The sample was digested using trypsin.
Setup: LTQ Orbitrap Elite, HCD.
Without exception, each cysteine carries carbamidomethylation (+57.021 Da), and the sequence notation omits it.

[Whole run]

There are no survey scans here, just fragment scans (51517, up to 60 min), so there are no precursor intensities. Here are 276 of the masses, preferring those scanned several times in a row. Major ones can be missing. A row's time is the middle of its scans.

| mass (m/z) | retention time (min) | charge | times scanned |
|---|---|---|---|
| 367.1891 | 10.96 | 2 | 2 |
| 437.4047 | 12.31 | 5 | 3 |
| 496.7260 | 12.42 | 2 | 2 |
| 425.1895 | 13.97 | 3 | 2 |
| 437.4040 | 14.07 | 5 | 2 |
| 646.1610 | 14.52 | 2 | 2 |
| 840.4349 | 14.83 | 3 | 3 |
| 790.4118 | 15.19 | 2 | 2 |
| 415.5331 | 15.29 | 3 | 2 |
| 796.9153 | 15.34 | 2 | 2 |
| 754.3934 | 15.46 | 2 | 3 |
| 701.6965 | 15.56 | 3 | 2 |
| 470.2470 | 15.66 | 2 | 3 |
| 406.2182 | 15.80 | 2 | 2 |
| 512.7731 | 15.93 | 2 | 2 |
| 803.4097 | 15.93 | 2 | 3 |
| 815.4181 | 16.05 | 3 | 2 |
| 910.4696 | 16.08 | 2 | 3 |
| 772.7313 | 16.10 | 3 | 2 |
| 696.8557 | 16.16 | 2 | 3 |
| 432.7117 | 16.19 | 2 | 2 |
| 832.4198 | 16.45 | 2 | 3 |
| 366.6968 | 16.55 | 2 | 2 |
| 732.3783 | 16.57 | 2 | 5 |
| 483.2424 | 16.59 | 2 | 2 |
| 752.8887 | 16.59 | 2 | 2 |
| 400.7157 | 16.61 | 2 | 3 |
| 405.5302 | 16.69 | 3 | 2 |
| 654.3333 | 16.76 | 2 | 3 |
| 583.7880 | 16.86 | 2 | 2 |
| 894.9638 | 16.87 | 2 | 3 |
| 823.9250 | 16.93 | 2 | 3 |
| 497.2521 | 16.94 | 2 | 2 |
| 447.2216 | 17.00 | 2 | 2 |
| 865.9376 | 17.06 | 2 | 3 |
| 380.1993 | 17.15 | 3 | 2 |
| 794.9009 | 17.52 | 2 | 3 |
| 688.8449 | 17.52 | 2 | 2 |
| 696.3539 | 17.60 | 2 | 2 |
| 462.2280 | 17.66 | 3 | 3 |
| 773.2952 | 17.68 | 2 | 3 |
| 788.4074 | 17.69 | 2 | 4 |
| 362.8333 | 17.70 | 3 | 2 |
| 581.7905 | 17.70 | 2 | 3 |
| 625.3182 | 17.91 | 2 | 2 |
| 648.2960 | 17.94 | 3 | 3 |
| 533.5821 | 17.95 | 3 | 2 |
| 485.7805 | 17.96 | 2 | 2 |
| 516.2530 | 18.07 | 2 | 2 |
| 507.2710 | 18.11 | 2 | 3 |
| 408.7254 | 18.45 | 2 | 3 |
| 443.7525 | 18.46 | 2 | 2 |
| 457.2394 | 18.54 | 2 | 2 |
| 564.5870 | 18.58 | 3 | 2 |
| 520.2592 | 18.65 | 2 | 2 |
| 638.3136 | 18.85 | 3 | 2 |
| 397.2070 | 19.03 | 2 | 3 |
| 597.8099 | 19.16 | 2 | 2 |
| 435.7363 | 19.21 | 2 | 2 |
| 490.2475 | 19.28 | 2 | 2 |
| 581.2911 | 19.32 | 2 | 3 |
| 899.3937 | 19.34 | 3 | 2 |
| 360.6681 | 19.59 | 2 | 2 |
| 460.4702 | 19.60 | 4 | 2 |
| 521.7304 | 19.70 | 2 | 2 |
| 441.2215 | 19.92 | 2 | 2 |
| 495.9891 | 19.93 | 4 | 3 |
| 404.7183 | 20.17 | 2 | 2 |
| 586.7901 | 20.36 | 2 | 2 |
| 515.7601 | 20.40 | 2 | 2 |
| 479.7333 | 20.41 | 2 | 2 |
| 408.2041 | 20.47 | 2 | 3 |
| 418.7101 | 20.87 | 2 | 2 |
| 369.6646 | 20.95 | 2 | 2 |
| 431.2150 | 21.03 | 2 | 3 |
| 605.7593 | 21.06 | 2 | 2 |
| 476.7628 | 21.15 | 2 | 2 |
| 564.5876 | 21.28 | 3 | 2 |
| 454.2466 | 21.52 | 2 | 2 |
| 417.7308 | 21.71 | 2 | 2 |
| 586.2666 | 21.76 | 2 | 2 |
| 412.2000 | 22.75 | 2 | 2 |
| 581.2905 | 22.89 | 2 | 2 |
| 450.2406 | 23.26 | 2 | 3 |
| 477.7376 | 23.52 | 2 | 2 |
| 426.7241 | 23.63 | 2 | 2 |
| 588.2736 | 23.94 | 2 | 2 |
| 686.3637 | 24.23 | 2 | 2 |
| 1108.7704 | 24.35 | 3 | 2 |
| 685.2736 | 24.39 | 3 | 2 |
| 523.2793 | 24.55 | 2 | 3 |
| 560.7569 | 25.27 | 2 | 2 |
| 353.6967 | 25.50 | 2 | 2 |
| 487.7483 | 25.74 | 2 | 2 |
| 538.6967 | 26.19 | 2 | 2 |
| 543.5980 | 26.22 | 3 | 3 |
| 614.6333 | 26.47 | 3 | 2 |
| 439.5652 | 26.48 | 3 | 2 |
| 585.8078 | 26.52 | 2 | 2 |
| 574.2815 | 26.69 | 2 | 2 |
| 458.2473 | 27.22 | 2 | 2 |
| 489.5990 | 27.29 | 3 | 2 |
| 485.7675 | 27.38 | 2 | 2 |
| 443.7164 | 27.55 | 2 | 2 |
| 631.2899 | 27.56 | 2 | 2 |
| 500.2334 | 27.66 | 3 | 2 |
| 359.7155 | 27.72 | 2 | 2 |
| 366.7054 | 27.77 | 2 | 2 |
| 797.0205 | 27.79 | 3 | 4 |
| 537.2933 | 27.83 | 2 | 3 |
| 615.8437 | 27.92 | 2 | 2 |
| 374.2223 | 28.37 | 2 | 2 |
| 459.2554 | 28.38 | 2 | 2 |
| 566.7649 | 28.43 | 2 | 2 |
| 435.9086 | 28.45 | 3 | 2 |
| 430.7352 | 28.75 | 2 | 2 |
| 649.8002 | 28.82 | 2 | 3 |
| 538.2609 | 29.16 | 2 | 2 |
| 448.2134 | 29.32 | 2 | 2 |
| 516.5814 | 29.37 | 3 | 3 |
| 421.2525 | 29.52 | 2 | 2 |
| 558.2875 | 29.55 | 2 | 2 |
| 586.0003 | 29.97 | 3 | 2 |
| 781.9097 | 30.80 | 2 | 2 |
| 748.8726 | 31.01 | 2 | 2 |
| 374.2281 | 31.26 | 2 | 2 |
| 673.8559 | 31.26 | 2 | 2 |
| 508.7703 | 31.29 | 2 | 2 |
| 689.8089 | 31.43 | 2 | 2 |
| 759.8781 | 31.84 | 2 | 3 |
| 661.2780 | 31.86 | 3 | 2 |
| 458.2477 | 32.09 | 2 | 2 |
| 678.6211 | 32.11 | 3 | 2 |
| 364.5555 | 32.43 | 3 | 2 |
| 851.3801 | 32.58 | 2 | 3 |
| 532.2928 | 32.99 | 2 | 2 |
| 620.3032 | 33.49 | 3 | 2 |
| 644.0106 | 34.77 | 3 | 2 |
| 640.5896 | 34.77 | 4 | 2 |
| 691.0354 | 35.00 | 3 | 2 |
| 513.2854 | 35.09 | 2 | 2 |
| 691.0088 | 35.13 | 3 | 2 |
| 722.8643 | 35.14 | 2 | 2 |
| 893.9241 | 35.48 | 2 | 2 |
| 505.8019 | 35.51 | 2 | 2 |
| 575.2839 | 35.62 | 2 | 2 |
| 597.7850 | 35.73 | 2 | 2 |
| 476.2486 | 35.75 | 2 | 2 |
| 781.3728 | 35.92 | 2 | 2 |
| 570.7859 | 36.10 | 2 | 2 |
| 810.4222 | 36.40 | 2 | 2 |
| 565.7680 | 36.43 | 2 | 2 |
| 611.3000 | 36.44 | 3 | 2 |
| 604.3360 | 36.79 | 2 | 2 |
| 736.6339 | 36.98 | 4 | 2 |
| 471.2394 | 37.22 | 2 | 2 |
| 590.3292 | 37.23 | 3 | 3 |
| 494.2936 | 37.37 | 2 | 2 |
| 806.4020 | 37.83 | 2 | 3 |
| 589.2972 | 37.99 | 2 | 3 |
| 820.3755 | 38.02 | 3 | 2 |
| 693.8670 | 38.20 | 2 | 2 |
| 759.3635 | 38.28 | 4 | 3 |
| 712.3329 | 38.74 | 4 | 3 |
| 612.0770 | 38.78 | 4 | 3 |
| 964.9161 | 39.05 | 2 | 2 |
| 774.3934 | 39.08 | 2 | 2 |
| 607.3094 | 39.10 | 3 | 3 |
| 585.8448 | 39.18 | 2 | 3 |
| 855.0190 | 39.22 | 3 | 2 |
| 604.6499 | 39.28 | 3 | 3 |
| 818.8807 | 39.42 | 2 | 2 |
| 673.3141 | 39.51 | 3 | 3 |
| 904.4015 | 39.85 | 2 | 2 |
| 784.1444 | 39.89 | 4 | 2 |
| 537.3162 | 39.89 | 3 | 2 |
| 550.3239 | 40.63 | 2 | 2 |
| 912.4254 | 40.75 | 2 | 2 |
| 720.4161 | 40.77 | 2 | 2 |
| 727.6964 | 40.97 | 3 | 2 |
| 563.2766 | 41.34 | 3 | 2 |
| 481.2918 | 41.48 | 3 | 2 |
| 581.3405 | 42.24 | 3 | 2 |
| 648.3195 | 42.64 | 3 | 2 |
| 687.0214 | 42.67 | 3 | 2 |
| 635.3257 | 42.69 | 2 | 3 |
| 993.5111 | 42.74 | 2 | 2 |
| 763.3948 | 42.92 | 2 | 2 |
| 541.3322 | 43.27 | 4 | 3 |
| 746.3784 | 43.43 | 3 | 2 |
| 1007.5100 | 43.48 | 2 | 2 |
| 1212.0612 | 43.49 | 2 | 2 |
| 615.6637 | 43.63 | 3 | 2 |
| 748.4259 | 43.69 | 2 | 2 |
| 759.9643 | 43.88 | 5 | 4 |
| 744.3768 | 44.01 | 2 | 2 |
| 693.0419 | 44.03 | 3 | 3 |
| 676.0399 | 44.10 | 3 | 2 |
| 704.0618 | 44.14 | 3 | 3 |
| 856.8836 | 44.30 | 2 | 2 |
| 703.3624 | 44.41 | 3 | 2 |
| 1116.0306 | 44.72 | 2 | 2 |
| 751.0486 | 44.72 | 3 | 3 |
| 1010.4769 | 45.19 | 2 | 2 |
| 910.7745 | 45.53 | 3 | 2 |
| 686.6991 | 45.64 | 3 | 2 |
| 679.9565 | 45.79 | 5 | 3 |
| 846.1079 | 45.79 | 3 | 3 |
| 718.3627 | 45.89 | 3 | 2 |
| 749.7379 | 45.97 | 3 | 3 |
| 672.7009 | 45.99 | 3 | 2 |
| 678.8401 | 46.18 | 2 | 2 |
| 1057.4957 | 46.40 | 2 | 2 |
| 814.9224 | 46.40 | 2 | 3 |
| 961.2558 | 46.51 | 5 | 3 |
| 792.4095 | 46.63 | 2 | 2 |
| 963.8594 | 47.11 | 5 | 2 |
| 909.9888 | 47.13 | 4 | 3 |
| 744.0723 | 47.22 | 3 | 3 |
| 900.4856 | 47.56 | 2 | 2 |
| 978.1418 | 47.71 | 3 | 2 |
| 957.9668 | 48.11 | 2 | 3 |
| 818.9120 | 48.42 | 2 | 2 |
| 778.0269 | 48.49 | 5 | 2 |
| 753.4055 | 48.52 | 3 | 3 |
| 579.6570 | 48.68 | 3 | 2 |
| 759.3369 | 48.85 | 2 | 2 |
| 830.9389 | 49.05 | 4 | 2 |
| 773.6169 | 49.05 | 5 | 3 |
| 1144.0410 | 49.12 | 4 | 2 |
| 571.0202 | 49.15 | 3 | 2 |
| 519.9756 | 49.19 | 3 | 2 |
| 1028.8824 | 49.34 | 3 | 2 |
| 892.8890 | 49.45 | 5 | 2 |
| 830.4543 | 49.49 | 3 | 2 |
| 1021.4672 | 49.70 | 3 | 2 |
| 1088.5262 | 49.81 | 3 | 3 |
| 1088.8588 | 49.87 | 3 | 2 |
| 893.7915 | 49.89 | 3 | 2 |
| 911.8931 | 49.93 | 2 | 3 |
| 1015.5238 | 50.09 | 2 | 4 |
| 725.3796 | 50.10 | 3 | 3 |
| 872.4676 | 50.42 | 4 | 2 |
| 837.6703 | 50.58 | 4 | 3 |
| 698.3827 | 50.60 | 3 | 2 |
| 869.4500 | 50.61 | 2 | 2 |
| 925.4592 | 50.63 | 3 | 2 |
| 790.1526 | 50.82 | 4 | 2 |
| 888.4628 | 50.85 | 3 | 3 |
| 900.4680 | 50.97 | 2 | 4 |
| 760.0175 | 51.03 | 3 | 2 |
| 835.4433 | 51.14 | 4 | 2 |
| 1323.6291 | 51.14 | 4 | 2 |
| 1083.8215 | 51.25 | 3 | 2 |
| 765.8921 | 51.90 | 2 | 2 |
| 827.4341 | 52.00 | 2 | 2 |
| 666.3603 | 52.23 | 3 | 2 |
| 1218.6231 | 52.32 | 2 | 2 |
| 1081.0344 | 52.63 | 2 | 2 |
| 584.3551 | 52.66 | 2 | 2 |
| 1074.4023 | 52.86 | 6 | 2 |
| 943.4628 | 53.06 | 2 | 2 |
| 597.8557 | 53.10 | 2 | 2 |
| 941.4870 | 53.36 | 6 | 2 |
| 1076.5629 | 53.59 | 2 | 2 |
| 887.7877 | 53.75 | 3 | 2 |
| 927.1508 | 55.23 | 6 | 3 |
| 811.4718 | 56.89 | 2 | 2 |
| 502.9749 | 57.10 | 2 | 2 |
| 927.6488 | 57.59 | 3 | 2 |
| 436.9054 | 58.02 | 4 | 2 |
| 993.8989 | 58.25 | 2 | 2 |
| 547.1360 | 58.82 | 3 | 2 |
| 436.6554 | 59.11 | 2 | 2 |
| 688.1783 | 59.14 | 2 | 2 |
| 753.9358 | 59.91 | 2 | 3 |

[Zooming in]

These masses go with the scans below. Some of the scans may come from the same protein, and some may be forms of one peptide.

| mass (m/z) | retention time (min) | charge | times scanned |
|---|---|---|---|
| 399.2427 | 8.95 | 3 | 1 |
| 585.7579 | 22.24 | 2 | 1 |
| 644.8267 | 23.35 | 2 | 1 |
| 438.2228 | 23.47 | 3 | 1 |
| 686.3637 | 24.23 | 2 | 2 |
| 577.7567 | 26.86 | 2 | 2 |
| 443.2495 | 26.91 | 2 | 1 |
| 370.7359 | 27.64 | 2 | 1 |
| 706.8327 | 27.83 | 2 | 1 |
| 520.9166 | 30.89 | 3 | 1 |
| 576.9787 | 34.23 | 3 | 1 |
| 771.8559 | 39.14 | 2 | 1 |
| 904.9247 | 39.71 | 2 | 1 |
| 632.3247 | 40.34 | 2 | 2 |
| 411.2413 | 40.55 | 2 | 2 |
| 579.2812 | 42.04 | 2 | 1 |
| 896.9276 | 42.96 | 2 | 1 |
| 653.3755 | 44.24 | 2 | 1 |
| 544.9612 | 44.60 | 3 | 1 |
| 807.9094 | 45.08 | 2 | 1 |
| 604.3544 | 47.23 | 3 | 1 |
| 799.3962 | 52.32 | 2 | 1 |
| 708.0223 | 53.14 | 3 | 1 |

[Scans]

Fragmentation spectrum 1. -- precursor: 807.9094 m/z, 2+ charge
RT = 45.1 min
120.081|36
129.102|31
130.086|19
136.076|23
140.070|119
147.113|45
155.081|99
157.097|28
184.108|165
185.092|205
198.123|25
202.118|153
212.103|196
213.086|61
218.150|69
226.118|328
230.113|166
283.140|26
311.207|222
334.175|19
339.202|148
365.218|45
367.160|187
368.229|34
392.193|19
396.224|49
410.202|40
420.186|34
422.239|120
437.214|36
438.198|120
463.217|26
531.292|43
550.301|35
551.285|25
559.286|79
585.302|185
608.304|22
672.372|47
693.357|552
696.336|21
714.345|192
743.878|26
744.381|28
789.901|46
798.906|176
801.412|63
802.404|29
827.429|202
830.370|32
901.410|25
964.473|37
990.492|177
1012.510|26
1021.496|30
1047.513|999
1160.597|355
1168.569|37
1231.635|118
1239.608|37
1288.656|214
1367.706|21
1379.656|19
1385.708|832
Call: QTPGAIGYIEYGFAK (almost certain)
Marked peaks: y1 = 147.113, y2 = 218.150, y3 = 365.218, y4 = 422.239, y5 = 585.302, y6 = 714.345, y7 = 827.429, y8 = 990.492, y9 = 1047.513, y10 = 1160.597, y11 = 1231.635, y12 = 1288.656, y13 = 1385.708, y13 2+ = 693.357, y14 2+ = 743.878, b2 = 230.113, y1-H2O = 129.102, y1-NH3 = 130.086, y6-H2O = 696.336, y13-H2O = 1367.706, b2-H2O = 212.103, b2-NH3 = 213.086, b4-NH3 = 367.160, b5-H2O = 437.214, b5-NH3 = 438.198, b6-H2O = 550.301, b6-NH3 = 551.285, b7-NH3 = 608.304, b10-H2O = 1012.510, b13-H2O = 1379.656, a2 = 202.118, p-H2O 2+ = 798.906, int(PG) = 155.081, int(PGA) = 226.118, int(IGY) = 334.175, int(PGAI) = 339.202, int(PGAIG) = 396.224, int(GYIE) = 463.217, int(PGAIGY) = 559.286, F immonium = 120.081, Y immonium = 136.076, y14 2+ M+1 = 744.381

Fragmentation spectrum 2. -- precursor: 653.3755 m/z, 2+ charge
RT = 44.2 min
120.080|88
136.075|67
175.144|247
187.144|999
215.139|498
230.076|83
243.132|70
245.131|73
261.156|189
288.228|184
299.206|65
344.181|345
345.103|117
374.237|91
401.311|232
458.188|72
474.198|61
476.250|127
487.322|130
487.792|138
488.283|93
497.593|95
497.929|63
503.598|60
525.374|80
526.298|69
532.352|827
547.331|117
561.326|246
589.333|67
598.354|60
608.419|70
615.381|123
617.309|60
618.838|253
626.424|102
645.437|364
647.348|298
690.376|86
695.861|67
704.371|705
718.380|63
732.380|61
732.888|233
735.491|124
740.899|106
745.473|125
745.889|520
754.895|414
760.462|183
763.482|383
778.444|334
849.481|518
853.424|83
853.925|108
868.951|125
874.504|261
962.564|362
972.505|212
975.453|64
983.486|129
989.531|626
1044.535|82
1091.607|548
Call: TLEIAYQLINK (almost certain)
Marked peaks: y2 = 261.156, y3 = 374.237, y4 = 487.322, y5 = 615.381, y6 = 778.444, y7 = 849.481, y8 = 962.564, y9 = 1091.607, b2 = 215.139, b3 = 344.181, y5-NH3 = 598.354, a2 = 187.144, int(IAYQ) = 476.250, Y immonium = 136.075

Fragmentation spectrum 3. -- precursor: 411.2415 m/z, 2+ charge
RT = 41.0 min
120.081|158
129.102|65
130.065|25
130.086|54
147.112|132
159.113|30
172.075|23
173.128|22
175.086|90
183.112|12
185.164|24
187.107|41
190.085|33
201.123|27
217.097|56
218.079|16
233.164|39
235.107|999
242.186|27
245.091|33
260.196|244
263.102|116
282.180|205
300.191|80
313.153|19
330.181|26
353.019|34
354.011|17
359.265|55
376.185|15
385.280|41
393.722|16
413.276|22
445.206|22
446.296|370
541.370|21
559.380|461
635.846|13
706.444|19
Call: DFISVIK (almost certain)
Marked peaks: y1 = 147.112, y2 = 260.196, y3 = 359.265, y4 = 446.296, y5 = 559.380, y6 = 706.444, b2 = 263.102, b3 = 376.185, y1-H2O = 129.102, y1-NH3 = 130.086, y2-H2O = 242.186, y5-H2O = 541.370, b2-H2O = 245.091, b4-H2O = 445.206, a2 = 235.107, int(SV-CO) = 159.113, int(IS-CO) = 173.128, int(IS-H2O) = 183.112, int(SV) = 187.107, int(IS) = 201.123, int(ISV-H2O) = 282.180, int(ISV) = 300.191, int(ISVI) = 413.276, F immonium = 120.081

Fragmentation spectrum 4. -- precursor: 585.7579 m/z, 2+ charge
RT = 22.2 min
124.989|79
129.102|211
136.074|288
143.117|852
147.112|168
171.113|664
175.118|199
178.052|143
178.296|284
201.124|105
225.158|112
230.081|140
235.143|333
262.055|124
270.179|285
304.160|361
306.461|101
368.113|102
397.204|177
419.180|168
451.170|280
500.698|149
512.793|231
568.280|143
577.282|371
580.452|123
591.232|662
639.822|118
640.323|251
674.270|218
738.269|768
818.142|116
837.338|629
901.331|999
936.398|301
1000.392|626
Call: AVVYM[Oxidation]GDDER (almost certain)
Marked peaks: y1 = 175.118, y2 = 304.160, y3 = 419.180, y5 = 591.232, y6 = 738.269, y7 = 901.331, y7 2+ = 451.170, y8 = 1000.392, y8 2+ = 500.698, b2 = 171.113, b3 = 270.179, y6-CH4SO = 674.270, y7-CH4SO = 837.338, y8-CH4SO = 936.398, a2 = 143.117, Y immonium = 136.074

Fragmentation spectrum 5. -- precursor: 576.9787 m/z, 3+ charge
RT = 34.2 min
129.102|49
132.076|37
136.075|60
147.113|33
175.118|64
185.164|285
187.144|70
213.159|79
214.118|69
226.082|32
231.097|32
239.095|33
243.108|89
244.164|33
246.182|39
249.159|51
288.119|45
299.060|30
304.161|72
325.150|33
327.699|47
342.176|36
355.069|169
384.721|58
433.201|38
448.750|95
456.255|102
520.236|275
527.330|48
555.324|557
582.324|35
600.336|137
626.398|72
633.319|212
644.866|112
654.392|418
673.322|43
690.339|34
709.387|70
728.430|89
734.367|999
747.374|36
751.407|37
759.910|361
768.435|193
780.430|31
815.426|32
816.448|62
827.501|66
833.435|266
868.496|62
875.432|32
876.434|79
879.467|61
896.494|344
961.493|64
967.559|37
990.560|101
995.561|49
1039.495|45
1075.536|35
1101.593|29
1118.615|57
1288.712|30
Call: RLDAVVNQVTISEER (almost certain)
Marked peaks: y1 = 175.118, y2 = 304.161, y3 = 433.201, y4 = 520.236, y5 = 633.319, y6 = 734.367, y7 = 833.435, y8 = 961.493, y9 = 1075.536, b4 = 456.255, b5 = 555.324, b6 = 654.392, b6 2+ = 327.699, b7 = 768.435, b7 2+ = 384.721, b8 = 896.494, b8 2+ = 448.750, b9 = 995.561, y7-H2O = 815.426, b7-NH3 = 751.407, b8-NH3 = 879.467, a5 = 527.330, a6 = 626.398, a8 = 868.496, int(VN) = 214.118, int(NQ) = 243.108, int(VNQ) = 342.176

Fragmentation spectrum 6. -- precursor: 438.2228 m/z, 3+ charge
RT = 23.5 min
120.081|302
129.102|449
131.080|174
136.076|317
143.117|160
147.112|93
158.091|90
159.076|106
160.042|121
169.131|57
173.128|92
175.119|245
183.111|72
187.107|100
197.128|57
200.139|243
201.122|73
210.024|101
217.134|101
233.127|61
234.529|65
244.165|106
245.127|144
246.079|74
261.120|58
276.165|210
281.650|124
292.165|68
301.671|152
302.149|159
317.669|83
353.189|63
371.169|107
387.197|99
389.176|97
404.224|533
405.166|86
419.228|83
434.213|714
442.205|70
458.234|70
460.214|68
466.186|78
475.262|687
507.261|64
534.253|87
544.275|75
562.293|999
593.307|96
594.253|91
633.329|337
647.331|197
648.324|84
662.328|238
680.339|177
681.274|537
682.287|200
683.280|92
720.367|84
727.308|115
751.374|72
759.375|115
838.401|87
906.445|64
Call: KYPFGSASAQTR (highly likely)
Marked peaks: y1 = 175.119, y2 = 276.165, y3 = 404.224, y4 = 475.262, y5 = 562.293, y5 2+ = 281.650, y6 = 633.329, y7 = 720.367, b2 = 292.165, b5 = 593.307, b6 = 680.339, b7 = 751.374, b8 = 838.401, y1-NH3 = 158.091, y3-NH3 = 387.197, y4-NH3 = 458.234, y8-H2O = 759.375, y9-H2O = 906.445, b6-H2O = 662.328, int(SA-CO) = 131.080, int(SA) = 159.076, int(PF-CO) = 217.134, int(PF) = 245.127, int(PFG) = 302.149, F immonium = 120.081, Y immonium = 136.076

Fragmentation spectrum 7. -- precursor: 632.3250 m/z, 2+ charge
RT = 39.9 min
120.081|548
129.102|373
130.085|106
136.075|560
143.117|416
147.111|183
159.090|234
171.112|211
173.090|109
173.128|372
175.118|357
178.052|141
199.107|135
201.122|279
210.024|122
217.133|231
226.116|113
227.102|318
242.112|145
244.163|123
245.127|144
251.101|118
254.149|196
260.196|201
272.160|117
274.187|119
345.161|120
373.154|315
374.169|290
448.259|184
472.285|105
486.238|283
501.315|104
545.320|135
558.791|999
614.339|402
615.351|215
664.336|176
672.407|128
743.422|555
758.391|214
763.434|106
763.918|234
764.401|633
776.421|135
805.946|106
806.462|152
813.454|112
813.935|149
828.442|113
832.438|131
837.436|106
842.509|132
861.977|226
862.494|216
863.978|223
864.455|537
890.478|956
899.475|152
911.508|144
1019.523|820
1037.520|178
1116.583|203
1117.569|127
Call: FPEFQNNLVR (almost certain)
Marked peaks: y1 = 175.118, y2 = 274.187, y4 = 501.315, y5 = 615.351, y6 = 743.422, y7 = 890.478, y8 = 1019.523, y9 = 1116.583, y9 2+ = 558.791, b2 = 245.127, b3 = 374.169, a2 = 217.133, F immonium = 120.081

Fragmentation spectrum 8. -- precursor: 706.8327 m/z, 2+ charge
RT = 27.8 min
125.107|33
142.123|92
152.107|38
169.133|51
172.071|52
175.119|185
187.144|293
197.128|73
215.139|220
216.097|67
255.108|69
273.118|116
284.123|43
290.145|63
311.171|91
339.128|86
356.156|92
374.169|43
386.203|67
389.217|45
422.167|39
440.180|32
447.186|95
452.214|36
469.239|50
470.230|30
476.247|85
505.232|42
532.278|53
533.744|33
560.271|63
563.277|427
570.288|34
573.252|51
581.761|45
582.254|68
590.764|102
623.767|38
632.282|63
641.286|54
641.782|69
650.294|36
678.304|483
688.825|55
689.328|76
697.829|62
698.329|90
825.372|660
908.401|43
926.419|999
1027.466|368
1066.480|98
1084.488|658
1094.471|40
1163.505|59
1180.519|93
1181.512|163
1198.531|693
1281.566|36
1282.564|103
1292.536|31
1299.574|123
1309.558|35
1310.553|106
Call: LTNGTTFDSSVDR (almost certain)
Marked peaks: y1 = 175.119, y2 = 290.145, y3 = 389.217, y4 = 476.247, y5 = 563.277, y6 = 678.304, y7 = 825.372, y8 = 926.419, y9 = 1027.466, y10 = 1084.488, y11 = 1198.531, y12 = 1299.574, y12 2+ = 650.294, b2 = 215.139, b4 = 386.203, y2-NH3 = 273.118, y8-H2O = 908.401, y9-H2O 2+ = 505.232, y10-H2O = 1066.480, y10-H2O 2+ = 533.744, y11-H2O = 1180.519, y11-NH3 = 1181.512, y11-H2O 2+ = 590.764, y12-H2O = 1281.566, y12-H2O 2+ = 641.286, y12-NH3 2+ = 641.782, b2-H2O = 197.128, b3-H2O = 311.171, b5-H2O = 469.239, b6-H2O = 570.288, a2 = 187.144, p-H2O 2+ = 697.829, int(NG) = 172.071, int(TN) = 216.097, int(TNGT) = 374.169, p-H2O 2+ M+1 = 698.329

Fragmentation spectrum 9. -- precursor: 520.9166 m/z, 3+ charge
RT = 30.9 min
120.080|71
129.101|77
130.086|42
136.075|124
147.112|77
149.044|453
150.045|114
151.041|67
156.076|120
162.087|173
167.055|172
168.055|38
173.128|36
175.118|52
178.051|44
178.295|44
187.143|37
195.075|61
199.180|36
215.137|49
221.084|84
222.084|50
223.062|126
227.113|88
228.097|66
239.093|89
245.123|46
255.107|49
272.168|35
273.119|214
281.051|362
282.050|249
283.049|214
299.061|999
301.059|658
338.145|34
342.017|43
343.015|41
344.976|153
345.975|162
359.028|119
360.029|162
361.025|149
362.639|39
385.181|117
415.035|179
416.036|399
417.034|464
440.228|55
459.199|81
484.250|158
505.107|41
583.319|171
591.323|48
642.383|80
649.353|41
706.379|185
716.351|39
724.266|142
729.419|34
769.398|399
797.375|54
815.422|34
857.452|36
Call: EM[Oxidation]AHQELGM[Oxidation]ELLK (highly likely)
Marked peaks: y1 = 147.112, y3 2+ = 187.143, y5 = 649.353, y6 = 706.379, y12 2+ = 716.351, y1-H2O = 129.101, y1-NH3 = 130.086, y6-CH4SO = 642.383, b6-H2O = 724.266, b6-H2O 2+ = 362.639

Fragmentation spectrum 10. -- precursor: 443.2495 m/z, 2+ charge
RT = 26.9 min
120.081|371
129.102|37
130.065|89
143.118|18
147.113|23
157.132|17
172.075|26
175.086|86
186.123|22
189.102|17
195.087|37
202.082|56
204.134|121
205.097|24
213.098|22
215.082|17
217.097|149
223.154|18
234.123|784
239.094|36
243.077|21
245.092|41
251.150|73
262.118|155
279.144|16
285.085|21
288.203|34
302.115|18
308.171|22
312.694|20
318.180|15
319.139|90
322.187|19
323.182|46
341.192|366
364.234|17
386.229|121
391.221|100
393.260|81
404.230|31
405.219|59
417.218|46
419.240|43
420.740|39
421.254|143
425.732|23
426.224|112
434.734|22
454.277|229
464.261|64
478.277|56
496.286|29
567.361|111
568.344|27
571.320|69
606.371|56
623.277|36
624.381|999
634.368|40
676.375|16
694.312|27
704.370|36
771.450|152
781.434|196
Call: NFGILHGK (almost certain)
Marked peaks: y1 = 147.113, y2 = 204.134, y3 = 341.192, y4 = 454.277, y5 = 567.361, y6 = 624.381, y6 2+ = 312.694, y7 = 771.450, y7 2+ = 386.229, b2 = 262.118, b3 = 319.139, y1-H2O = 129.102, y2-H2O = 186.123, y3-H2O = 323.182, b2-NH3 = 245.092, b3-NH3 = 302.115, a2 = 234.123, p-NH3 2+ = 434.734, int(HG) = 195.087, int(FG) = 205.097, int(LH-CO) = 223.154, int(LH) = 251.150, int(LHG) = 308.171, int(FGI) = 318.180, int(ILH) = 364.234, int(GILH) = 421.254, F immonium = 120.081

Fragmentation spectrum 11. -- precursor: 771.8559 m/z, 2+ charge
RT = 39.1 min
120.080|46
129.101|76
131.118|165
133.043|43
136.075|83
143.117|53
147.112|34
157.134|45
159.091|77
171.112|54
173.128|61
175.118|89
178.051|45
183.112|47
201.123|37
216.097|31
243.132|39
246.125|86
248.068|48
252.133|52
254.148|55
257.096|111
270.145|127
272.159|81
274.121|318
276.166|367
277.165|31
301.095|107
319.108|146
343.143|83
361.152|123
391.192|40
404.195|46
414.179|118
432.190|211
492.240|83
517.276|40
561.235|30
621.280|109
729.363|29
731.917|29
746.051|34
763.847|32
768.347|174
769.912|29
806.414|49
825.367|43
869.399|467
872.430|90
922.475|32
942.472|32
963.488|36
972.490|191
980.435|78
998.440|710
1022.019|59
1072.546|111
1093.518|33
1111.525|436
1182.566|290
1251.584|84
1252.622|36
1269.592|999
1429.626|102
Call: ICSALETFETDTR (almost certain)
Marked peaks: y1 = 175.118, y2 = 276.166, y3 = 391.192, y4 = 492.240, y5 = 621.280, y6 = 768.347, y7 = 869.399, y8 = 998.440, y9 = 1111.525, y10 = 1182.566, y11 = 1269.592, y12 = 1429.626, b2 = 274.121, b3 = 361.152, b4 = 432.190, y8-H2O = 980.435, y9-H2O = 1093.518, y11-H2O = 1251.584, b3-H2O = 343.143, b4-H2O = 414.179, a2 = 246.125, a4 = 404.195, int(LE) = 243.132, int(CS) = 248.068, int(SAL-H2O) = 254.148, int(SAL) = 272.159, int(CSA-H2O) = 301.095, int(CSA) = 319.108, F immonium = 120.080, C(cam) immonium = 133.043

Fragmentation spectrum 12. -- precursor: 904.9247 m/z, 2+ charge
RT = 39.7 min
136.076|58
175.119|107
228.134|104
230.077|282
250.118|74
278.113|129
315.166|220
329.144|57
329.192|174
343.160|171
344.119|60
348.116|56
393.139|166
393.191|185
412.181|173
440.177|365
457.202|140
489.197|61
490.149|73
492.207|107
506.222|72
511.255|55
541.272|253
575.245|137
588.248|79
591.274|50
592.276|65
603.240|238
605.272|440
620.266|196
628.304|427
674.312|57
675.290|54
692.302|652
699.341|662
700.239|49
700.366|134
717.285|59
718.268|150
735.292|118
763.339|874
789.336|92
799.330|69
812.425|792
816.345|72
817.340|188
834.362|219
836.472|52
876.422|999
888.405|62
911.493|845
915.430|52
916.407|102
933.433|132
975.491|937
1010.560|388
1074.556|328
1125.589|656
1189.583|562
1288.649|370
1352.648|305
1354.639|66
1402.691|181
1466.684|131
Call: GGDLNYDVVIASPDAM[Oxidation]R (almost certain)
Marked peaks: y1 = 175.119, y3 = 393.191, y5 = 605.272, y6 = 692.302, y7 = 763.339, y8 = 876.422, y9 = 975.491, y10 = 1074.556, y11 = 1189.583, y12 = 1352.648, y13 = 1466.684, b3 = 230.077, b4 = 343.160, b5 = 457.202, b6 = 620.266, b7 = 735.292, b8 = 834.362, b9 = 933.433, y3-CH4SO = 329.192, y5-CH4SO = 541.272, y5-NH3 = 588.248, y6-CH4SO = 628.304, y7-CH4SO = 699.341, y8-CH4SO = 812.425, y9-CH4SO = 911.493, y10-CH4SO = 1010.560, y11-CH4SO = 1125.589, y12-CH4SO = 1288.649, y13-CH4SO = 1402.691, b5-NH3 = 440.177, b6-NH3 = 603.240, b7-H2O = 717.285, b7-NH3 = 718.268, b8-H2O = 816.345, b8-NH3 = 817.340, b9-NH3 = 916.407, a4 = 315.166, int(LN) = 228.134, int(NY-CO) = 250.118, int(NY) = 278.113, int(NYD) = 393.139, int(NYDV) = 492.207, int(DLNY) = 506.222, Y immonium = 136.076

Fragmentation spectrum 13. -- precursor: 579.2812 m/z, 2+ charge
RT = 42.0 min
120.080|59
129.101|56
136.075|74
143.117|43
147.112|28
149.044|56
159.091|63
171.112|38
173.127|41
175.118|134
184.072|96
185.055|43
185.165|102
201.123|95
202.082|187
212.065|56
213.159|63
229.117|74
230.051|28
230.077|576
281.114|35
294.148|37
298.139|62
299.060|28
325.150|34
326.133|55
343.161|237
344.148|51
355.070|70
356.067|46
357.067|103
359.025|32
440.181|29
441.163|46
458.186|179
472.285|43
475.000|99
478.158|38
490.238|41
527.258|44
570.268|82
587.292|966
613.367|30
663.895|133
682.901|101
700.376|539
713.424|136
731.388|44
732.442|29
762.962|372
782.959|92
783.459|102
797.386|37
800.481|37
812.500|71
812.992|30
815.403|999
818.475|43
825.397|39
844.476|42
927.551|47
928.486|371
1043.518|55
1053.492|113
Call: NDIDLPWER (almost certain)
Marked peaks: y1 = 175.118, y3 = 490.238, y4 = 587.292, y4 2+ = 294.148, y5 = 700.376, y6 = 815.403, y7 = 928.486, y8 = 1043.518, b2 = 230.077, b3 = 343.161, b4 = 458.186, y6-H2O = 797.386, b2-H2O = 212.065, b3-H2O = 325.150, b3-NH3 = 326.133, b4-H2O = 440.181, b4-NH3 = 441.163, a2 = 202.082, int(DI-CO) = 201.123, int(DI) = 229.117, W immonium = 159.091

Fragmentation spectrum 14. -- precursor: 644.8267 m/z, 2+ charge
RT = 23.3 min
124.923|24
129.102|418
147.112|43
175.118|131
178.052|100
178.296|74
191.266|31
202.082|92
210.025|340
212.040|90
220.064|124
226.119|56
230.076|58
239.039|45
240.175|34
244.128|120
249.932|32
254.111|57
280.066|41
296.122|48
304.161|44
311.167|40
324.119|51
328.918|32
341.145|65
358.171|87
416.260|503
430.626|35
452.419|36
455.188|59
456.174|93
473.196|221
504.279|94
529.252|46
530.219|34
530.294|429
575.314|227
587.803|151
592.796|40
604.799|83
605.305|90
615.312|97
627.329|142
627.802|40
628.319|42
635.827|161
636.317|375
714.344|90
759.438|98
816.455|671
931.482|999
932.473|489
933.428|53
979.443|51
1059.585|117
Call: NDKDGIAATVER (almost certain)
Marked peaks: y1 = 175.118, y2 = 304.161, y4 = 504.279, y5 = 575.314, y7 = 759.438, y8 = 816.455, y9 = 931.482, y10 = 1059.585, y10 2+ = 530.294, y11 2+ = 587.803, b2 = 230.076, b3 = 358.171, b4 = 473.196, b5 = 530.219, b7 = 714.344, b3-NH3 = 341.145, b4-H2O = 455.188, b4-NH3 = 456.174, a2 = 202.082, p-H2O 2+ = 635.827, p-NH3 2+ = 636.317, int(DK) = 244.128

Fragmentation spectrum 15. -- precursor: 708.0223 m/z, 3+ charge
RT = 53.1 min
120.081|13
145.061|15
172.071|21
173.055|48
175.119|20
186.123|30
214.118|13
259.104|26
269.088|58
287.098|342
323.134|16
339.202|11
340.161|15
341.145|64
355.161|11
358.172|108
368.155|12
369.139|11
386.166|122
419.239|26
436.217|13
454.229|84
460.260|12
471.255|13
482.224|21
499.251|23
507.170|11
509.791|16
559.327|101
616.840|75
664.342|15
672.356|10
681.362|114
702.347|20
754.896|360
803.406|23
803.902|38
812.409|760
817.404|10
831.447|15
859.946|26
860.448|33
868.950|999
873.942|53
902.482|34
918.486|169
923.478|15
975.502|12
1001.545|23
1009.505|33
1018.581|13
Call: DGNVLDFEDVVASSVRPFR (almost certain)
Marked peaks: y1 = 175.119, y3 = 419.239, y8 2+ = 460.260, y9 = 1018.581, y9 2+ = 509.791, y10 2+ = 559.327, y11 2+ = 616.840, y12 2+ = 681.362, y13 2+ = 754.896, y14 2+ = 812.409, y15 2+ = 868.950, y16 2+ = 918.486, y17 2+ = 975.502, b2 = 173.055, b3 = 287.098, b4 = 386.166, b5 = 499.251, y7-NH3 = 831.447, y8-NH3 = 902.482, y9-NH3 = 1001.545, y12-H2O 2+ = 672.356, y14-H2O 2+ = 803.406, y14-NH3 2+ = 803.902, y15-H2O 2+ = 859.946, b3-H2O = 269.088, b4-H2O = 368.155, b4-NH3 = 369.139, b5-NH3 = 482.224, a2 = 145.061, a3 = 259.104, a4 = 358.172, a5 = 471.255, p-NH3 3+ = 702.347, int(GN) = 172.071, int(NV-CO) = 186.123, int(NV) = 214.118, int(DFED) = 507.170, F immonium = 120.081, y15-H2O 2+ M+1 = 860.448

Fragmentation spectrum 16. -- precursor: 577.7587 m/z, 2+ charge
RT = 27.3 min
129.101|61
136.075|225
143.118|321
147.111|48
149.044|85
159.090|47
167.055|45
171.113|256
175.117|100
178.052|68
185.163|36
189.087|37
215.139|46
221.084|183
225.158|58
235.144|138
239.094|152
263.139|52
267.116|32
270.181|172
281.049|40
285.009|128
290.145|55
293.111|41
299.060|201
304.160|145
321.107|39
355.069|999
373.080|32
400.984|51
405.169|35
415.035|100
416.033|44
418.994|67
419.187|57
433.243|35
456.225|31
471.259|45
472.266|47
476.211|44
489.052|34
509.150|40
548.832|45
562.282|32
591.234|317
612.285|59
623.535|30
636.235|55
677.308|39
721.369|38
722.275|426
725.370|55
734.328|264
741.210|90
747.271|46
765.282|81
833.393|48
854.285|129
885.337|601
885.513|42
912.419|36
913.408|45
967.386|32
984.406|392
Relative to scan 4, this peptide measures about 16.00 Da lighter. The peaks in common include that scan's b2, b3, y1, y2, y3 and y5. Moved by the same mass: scan 4's y6 to 722.275, y7 to 885.337, y8 to 984.406.
Call: AVVYMGDDER (almost certain)
Marked peaks: y1 = 175.117, y2 = 304.160, y3 = 419.187, y5 = 591.234, y6 = 722.275, y7 = 885.337, y8 = 984.406, b2 = 171.113, b3 = 270.181, b4 = 433.243, y8-NH3 = 967.386, a2 = 143.118, int(VY-CO) = 235.144, int(VY) = 263.139, Y immonium = 136.075

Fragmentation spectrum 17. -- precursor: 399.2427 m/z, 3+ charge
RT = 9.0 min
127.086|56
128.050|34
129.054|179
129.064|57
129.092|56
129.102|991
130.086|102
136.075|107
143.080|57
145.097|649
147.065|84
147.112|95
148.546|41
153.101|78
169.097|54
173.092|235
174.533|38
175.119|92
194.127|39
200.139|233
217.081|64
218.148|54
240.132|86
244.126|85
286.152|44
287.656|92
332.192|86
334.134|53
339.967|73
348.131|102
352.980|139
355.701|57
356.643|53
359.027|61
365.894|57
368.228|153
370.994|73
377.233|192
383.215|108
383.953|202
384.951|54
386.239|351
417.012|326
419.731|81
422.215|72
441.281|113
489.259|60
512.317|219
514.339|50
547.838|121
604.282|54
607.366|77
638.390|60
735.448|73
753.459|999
Call: TAAAKPAAKPAAK (almost certain)
Marked peaks: y1 = 147.112, y2 = 218.148, y3 2+ = 145.097, y4 = 386.239, y5 = 514.339, y8 = 753.459, y8 2+ = 377.233, y9 2+ = 441.281, y11 2+ = 512.317, y12 2+ = 547.838, b2 = 173.092, b3 = 244.126, y1-H2O = 129.102, y1-NH3 = 130.086, y2-H2O = 200.139, y4-H2O = 368.228, int(AA) = 143.080, int(PA) = 169.097, int(PAA) = 240.132

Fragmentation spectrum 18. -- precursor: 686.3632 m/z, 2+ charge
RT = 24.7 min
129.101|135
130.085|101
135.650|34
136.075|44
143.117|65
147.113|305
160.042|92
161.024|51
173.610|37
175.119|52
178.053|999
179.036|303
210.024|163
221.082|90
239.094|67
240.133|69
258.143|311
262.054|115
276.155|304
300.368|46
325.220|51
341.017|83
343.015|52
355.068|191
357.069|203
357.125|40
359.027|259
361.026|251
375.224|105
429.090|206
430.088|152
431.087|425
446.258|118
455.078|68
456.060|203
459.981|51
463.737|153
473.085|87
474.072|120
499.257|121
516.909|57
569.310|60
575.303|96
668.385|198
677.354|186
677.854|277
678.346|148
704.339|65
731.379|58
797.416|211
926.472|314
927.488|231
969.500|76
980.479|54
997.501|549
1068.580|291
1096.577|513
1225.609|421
Call: RGNQIVEEAVEK (almost certain)
Marked peaks: y1 = 147.113, y2 = 276.155, y3 = 375.224, y4 = 446.258, y5 = 575.303, y6 = 704.339, b5 = 569.310, b6 = 668.385, b7 = 797.416, b8 = 926.472, b8 2+ = 463.737, b9 = 997.501, b9 2+ = 499.257, b10 = 1096.577, b11 = 1225.609, y1-H2O = 129.101, y1-NH3 = 130.085, y2-H2O = 258.143, b9-NH3 = 980.479, a10 = 1068.580, p-H2O 2+ = 677.354, p-NH3 2+ = 677.854

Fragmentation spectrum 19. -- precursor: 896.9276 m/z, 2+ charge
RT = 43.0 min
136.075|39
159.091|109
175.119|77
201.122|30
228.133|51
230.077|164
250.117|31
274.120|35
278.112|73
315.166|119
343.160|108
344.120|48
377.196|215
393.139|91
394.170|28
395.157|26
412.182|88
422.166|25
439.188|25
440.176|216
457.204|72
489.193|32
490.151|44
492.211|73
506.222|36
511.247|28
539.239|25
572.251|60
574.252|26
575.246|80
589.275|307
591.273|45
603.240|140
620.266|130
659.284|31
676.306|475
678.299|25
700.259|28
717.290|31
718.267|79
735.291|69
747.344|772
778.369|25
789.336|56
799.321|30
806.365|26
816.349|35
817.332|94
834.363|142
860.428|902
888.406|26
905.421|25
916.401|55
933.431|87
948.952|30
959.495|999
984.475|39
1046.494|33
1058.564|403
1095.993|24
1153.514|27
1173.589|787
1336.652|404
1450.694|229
Relative to scan 12, the neutral mass is about 15.99 Da lighter. The peaks in common include that scan's b3, b4, b5, b6, b7, b8, b9 and y1. Shifted by that mass: scan 12's y3 to 377.196, y5 to 589.275, y6 to 676.306, y7 to 747.344, y8 to 860.428.
Call: GGDLNYDVVIASPDAMR (almost certain)
Marked peaks: y1 = 175.119, y3 = 377.196, y5 = 589.275, y6 = 676.306, y7 = 747.344, y8 = 860.428, y9 = 959.495, y10 = 1058.564, y11 = 1173.589, y12 = 1336.652, y13 = 1450.694, b3 = 230.077, b4 = 343.160, b5 = 457.204, b6 = 620.266, b7 = 735.291, b8 = 834.363, b9 = 933.431, y5-NH3 = 572.251, y6-NH3 = 659.284, b5-H2O = 439.188, b5-NH3 = 440.176, b6-NH3 = 603.240, b7-NH3 = 718.267, b8-H2O = 816.349, b8-NH3 = 817.332, b9-NH3 = 916.401, a4 = 315.166, a8 = 806.365, int(LN) = 228.133, int(NY-CO) = 250.117, int(NY) = 278.112, int(NYD) = 393.139, int(NYDV) = 492.211, int(DLNY) = 506.222, Y immonium = 136.075

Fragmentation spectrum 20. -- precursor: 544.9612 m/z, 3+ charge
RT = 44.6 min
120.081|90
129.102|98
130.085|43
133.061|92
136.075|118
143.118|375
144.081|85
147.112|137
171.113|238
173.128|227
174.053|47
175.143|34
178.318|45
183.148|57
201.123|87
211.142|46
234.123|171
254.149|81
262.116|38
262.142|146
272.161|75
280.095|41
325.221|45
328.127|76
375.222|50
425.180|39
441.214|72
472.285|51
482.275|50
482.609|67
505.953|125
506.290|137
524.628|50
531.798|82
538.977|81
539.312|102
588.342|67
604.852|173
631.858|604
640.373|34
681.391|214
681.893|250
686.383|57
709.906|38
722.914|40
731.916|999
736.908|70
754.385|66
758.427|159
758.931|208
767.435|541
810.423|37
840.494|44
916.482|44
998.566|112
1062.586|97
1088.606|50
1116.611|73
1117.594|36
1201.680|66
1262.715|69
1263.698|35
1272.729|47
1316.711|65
Call: NFYPLSASLAHALTK (highly likely)
Marked peaks: y1 = 147.112, y6 = 640.373, y8 = 840.494, y10 = 998.566, y12 2+ = 604.852, y13 2+ = 686.383, b2 = 262.116, b3 = 425.180, y1-H2O = 129.102, y1-NH3 = 130.085, a2 = 234.123, F immonium = 120.081, Y immonium = 136.075

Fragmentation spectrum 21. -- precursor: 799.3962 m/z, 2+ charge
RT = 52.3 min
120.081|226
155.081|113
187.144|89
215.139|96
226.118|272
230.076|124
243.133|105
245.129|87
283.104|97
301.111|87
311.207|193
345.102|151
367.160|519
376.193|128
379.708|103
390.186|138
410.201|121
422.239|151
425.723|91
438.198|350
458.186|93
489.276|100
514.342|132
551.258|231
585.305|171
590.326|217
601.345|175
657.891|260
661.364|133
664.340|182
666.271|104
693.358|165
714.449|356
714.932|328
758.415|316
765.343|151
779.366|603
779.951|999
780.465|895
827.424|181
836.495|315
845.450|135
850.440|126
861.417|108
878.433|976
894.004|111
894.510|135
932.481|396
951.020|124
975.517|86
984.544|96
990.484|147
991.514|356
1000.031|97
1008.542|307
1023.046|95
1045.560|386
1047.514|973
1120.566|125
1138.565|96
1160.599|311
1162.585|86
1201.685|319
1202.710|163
Relative to scan 1, this peptide measures about 17.03 Da lighter. Recurring here: that scan's y4, y5, y7, y8, y9, y10 and y13 2+.
Call: [Gln->pyro-Glu]-QTPGAIGYIEYGFAK (almost certain)
Marked peaks: y4 = 422.239, y5 = 585.305, y7 = 827.424, y8 = 990.484, y9 = 1047.514, y10 = 1160.599, y13 2+ = 693.358, b4 = 367.160, b5 = 438.198, a5 = 410.201, int(PGA) = 226.118, F immonium = 120.081

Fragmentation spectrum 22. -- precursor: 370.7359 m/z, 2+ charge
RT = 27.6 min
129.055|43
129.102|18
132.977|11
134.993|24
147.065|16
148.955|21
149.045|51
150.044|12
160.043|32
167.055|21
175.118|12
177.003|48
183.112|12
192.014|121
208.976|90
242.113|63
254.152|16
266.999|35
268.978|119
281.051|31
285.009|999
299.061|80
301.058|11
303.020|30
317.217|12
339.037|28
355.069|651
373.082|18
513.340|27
Call: LNPVGLK (highly likely)
Marked peaks: y3 = 317.217, y5 = 513.340, y1-H2O = 129.102

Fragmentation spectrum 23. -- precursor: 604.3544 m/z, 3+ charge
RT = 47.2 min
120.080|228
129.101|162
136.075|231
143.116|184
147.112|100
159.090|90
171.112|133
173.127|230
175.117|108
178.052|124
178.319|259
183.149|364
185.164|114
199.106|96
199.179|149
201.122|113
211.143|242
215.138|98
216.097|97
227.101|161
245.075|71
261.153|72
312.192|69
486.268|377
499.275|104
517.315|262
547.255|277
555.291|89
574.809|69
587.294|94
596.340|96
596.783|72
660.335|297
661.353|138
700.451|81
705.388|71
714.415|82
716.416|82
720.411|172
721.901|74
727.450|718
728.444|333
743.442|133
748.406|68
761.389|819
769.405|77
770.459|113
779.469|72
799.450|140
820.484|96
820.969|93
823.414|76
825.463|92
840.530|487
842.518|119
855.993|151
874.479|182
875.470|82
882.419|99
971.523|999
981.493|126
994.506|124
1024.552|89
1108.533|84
Call: KQFLPIIPITINNSGR (almost certain)
Marked peaks: y1 = 175.117, y5 = 547.255, y6 = 660.335, y7 = 761.389, y8 = 874.479, y9 = 971.523, y9 2+ = 486.268, b4 = 517.315, b6 = 727.450, b7 = 840.530, b2-H2O 2+ = 120.080, int(LP-CO) = 183.149, int(LP) = 211.143, int(IT) = 215.138, int(PIT) = 312.192

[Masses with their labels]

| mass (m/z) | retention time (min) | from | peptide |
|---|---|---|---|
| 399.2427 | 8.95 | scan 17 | TAAAKPAAKPAAK |
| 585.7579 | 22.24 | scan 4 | AVVYM[Oxidation]GDDER |
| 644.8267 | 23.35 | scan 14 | NDKDGIAATVER |
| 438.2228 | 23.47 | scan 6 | KYPFGSASAQTR |
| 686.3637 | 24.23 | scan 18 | RGNQIVEEAVEK |
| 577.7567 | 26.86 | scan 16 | AVVYMGDDER |
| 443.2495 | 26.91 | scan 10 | NFGILHGK |
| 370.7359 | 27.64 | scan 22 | LNPVGLK |
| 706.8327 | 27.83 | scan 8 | LTNGTTFDSSVDR |
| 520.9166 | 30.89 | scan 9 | EM[Oxidation]AHQELGM[Oxidation]ELLK |
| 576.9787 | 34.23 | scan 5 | RLDAVVNQVTISEER |
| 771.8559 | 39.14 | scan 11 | ICSALETFETDTR |
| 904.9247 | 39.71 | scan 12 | GGDLNYDVVIASPDAM[Oxidation]R |
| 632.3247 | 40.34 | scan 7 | FPEFQNNLVR |
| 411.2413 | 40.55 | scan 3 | DFISVIK |
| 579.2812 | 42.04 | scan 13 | NDIDLPWER |
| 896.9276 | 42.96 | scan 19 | GGDLNYDVVIASPDAMR |
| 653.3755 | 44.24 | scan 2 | TLEIAYQLINK |
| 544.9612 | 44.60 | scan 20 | NFYPLSASLAHALTK |
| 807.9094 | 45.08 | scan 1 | QTPGAIGYIEYGFAK |
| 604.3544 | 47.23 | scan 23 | KQFLPIIPITINNSGR |
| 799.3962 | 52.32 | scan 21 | [Gln->pyro-Glu]-QTPGAIGYIEYGFAK |
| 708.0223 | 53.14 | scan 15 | DGNVLDFEDVVASSVRPFR |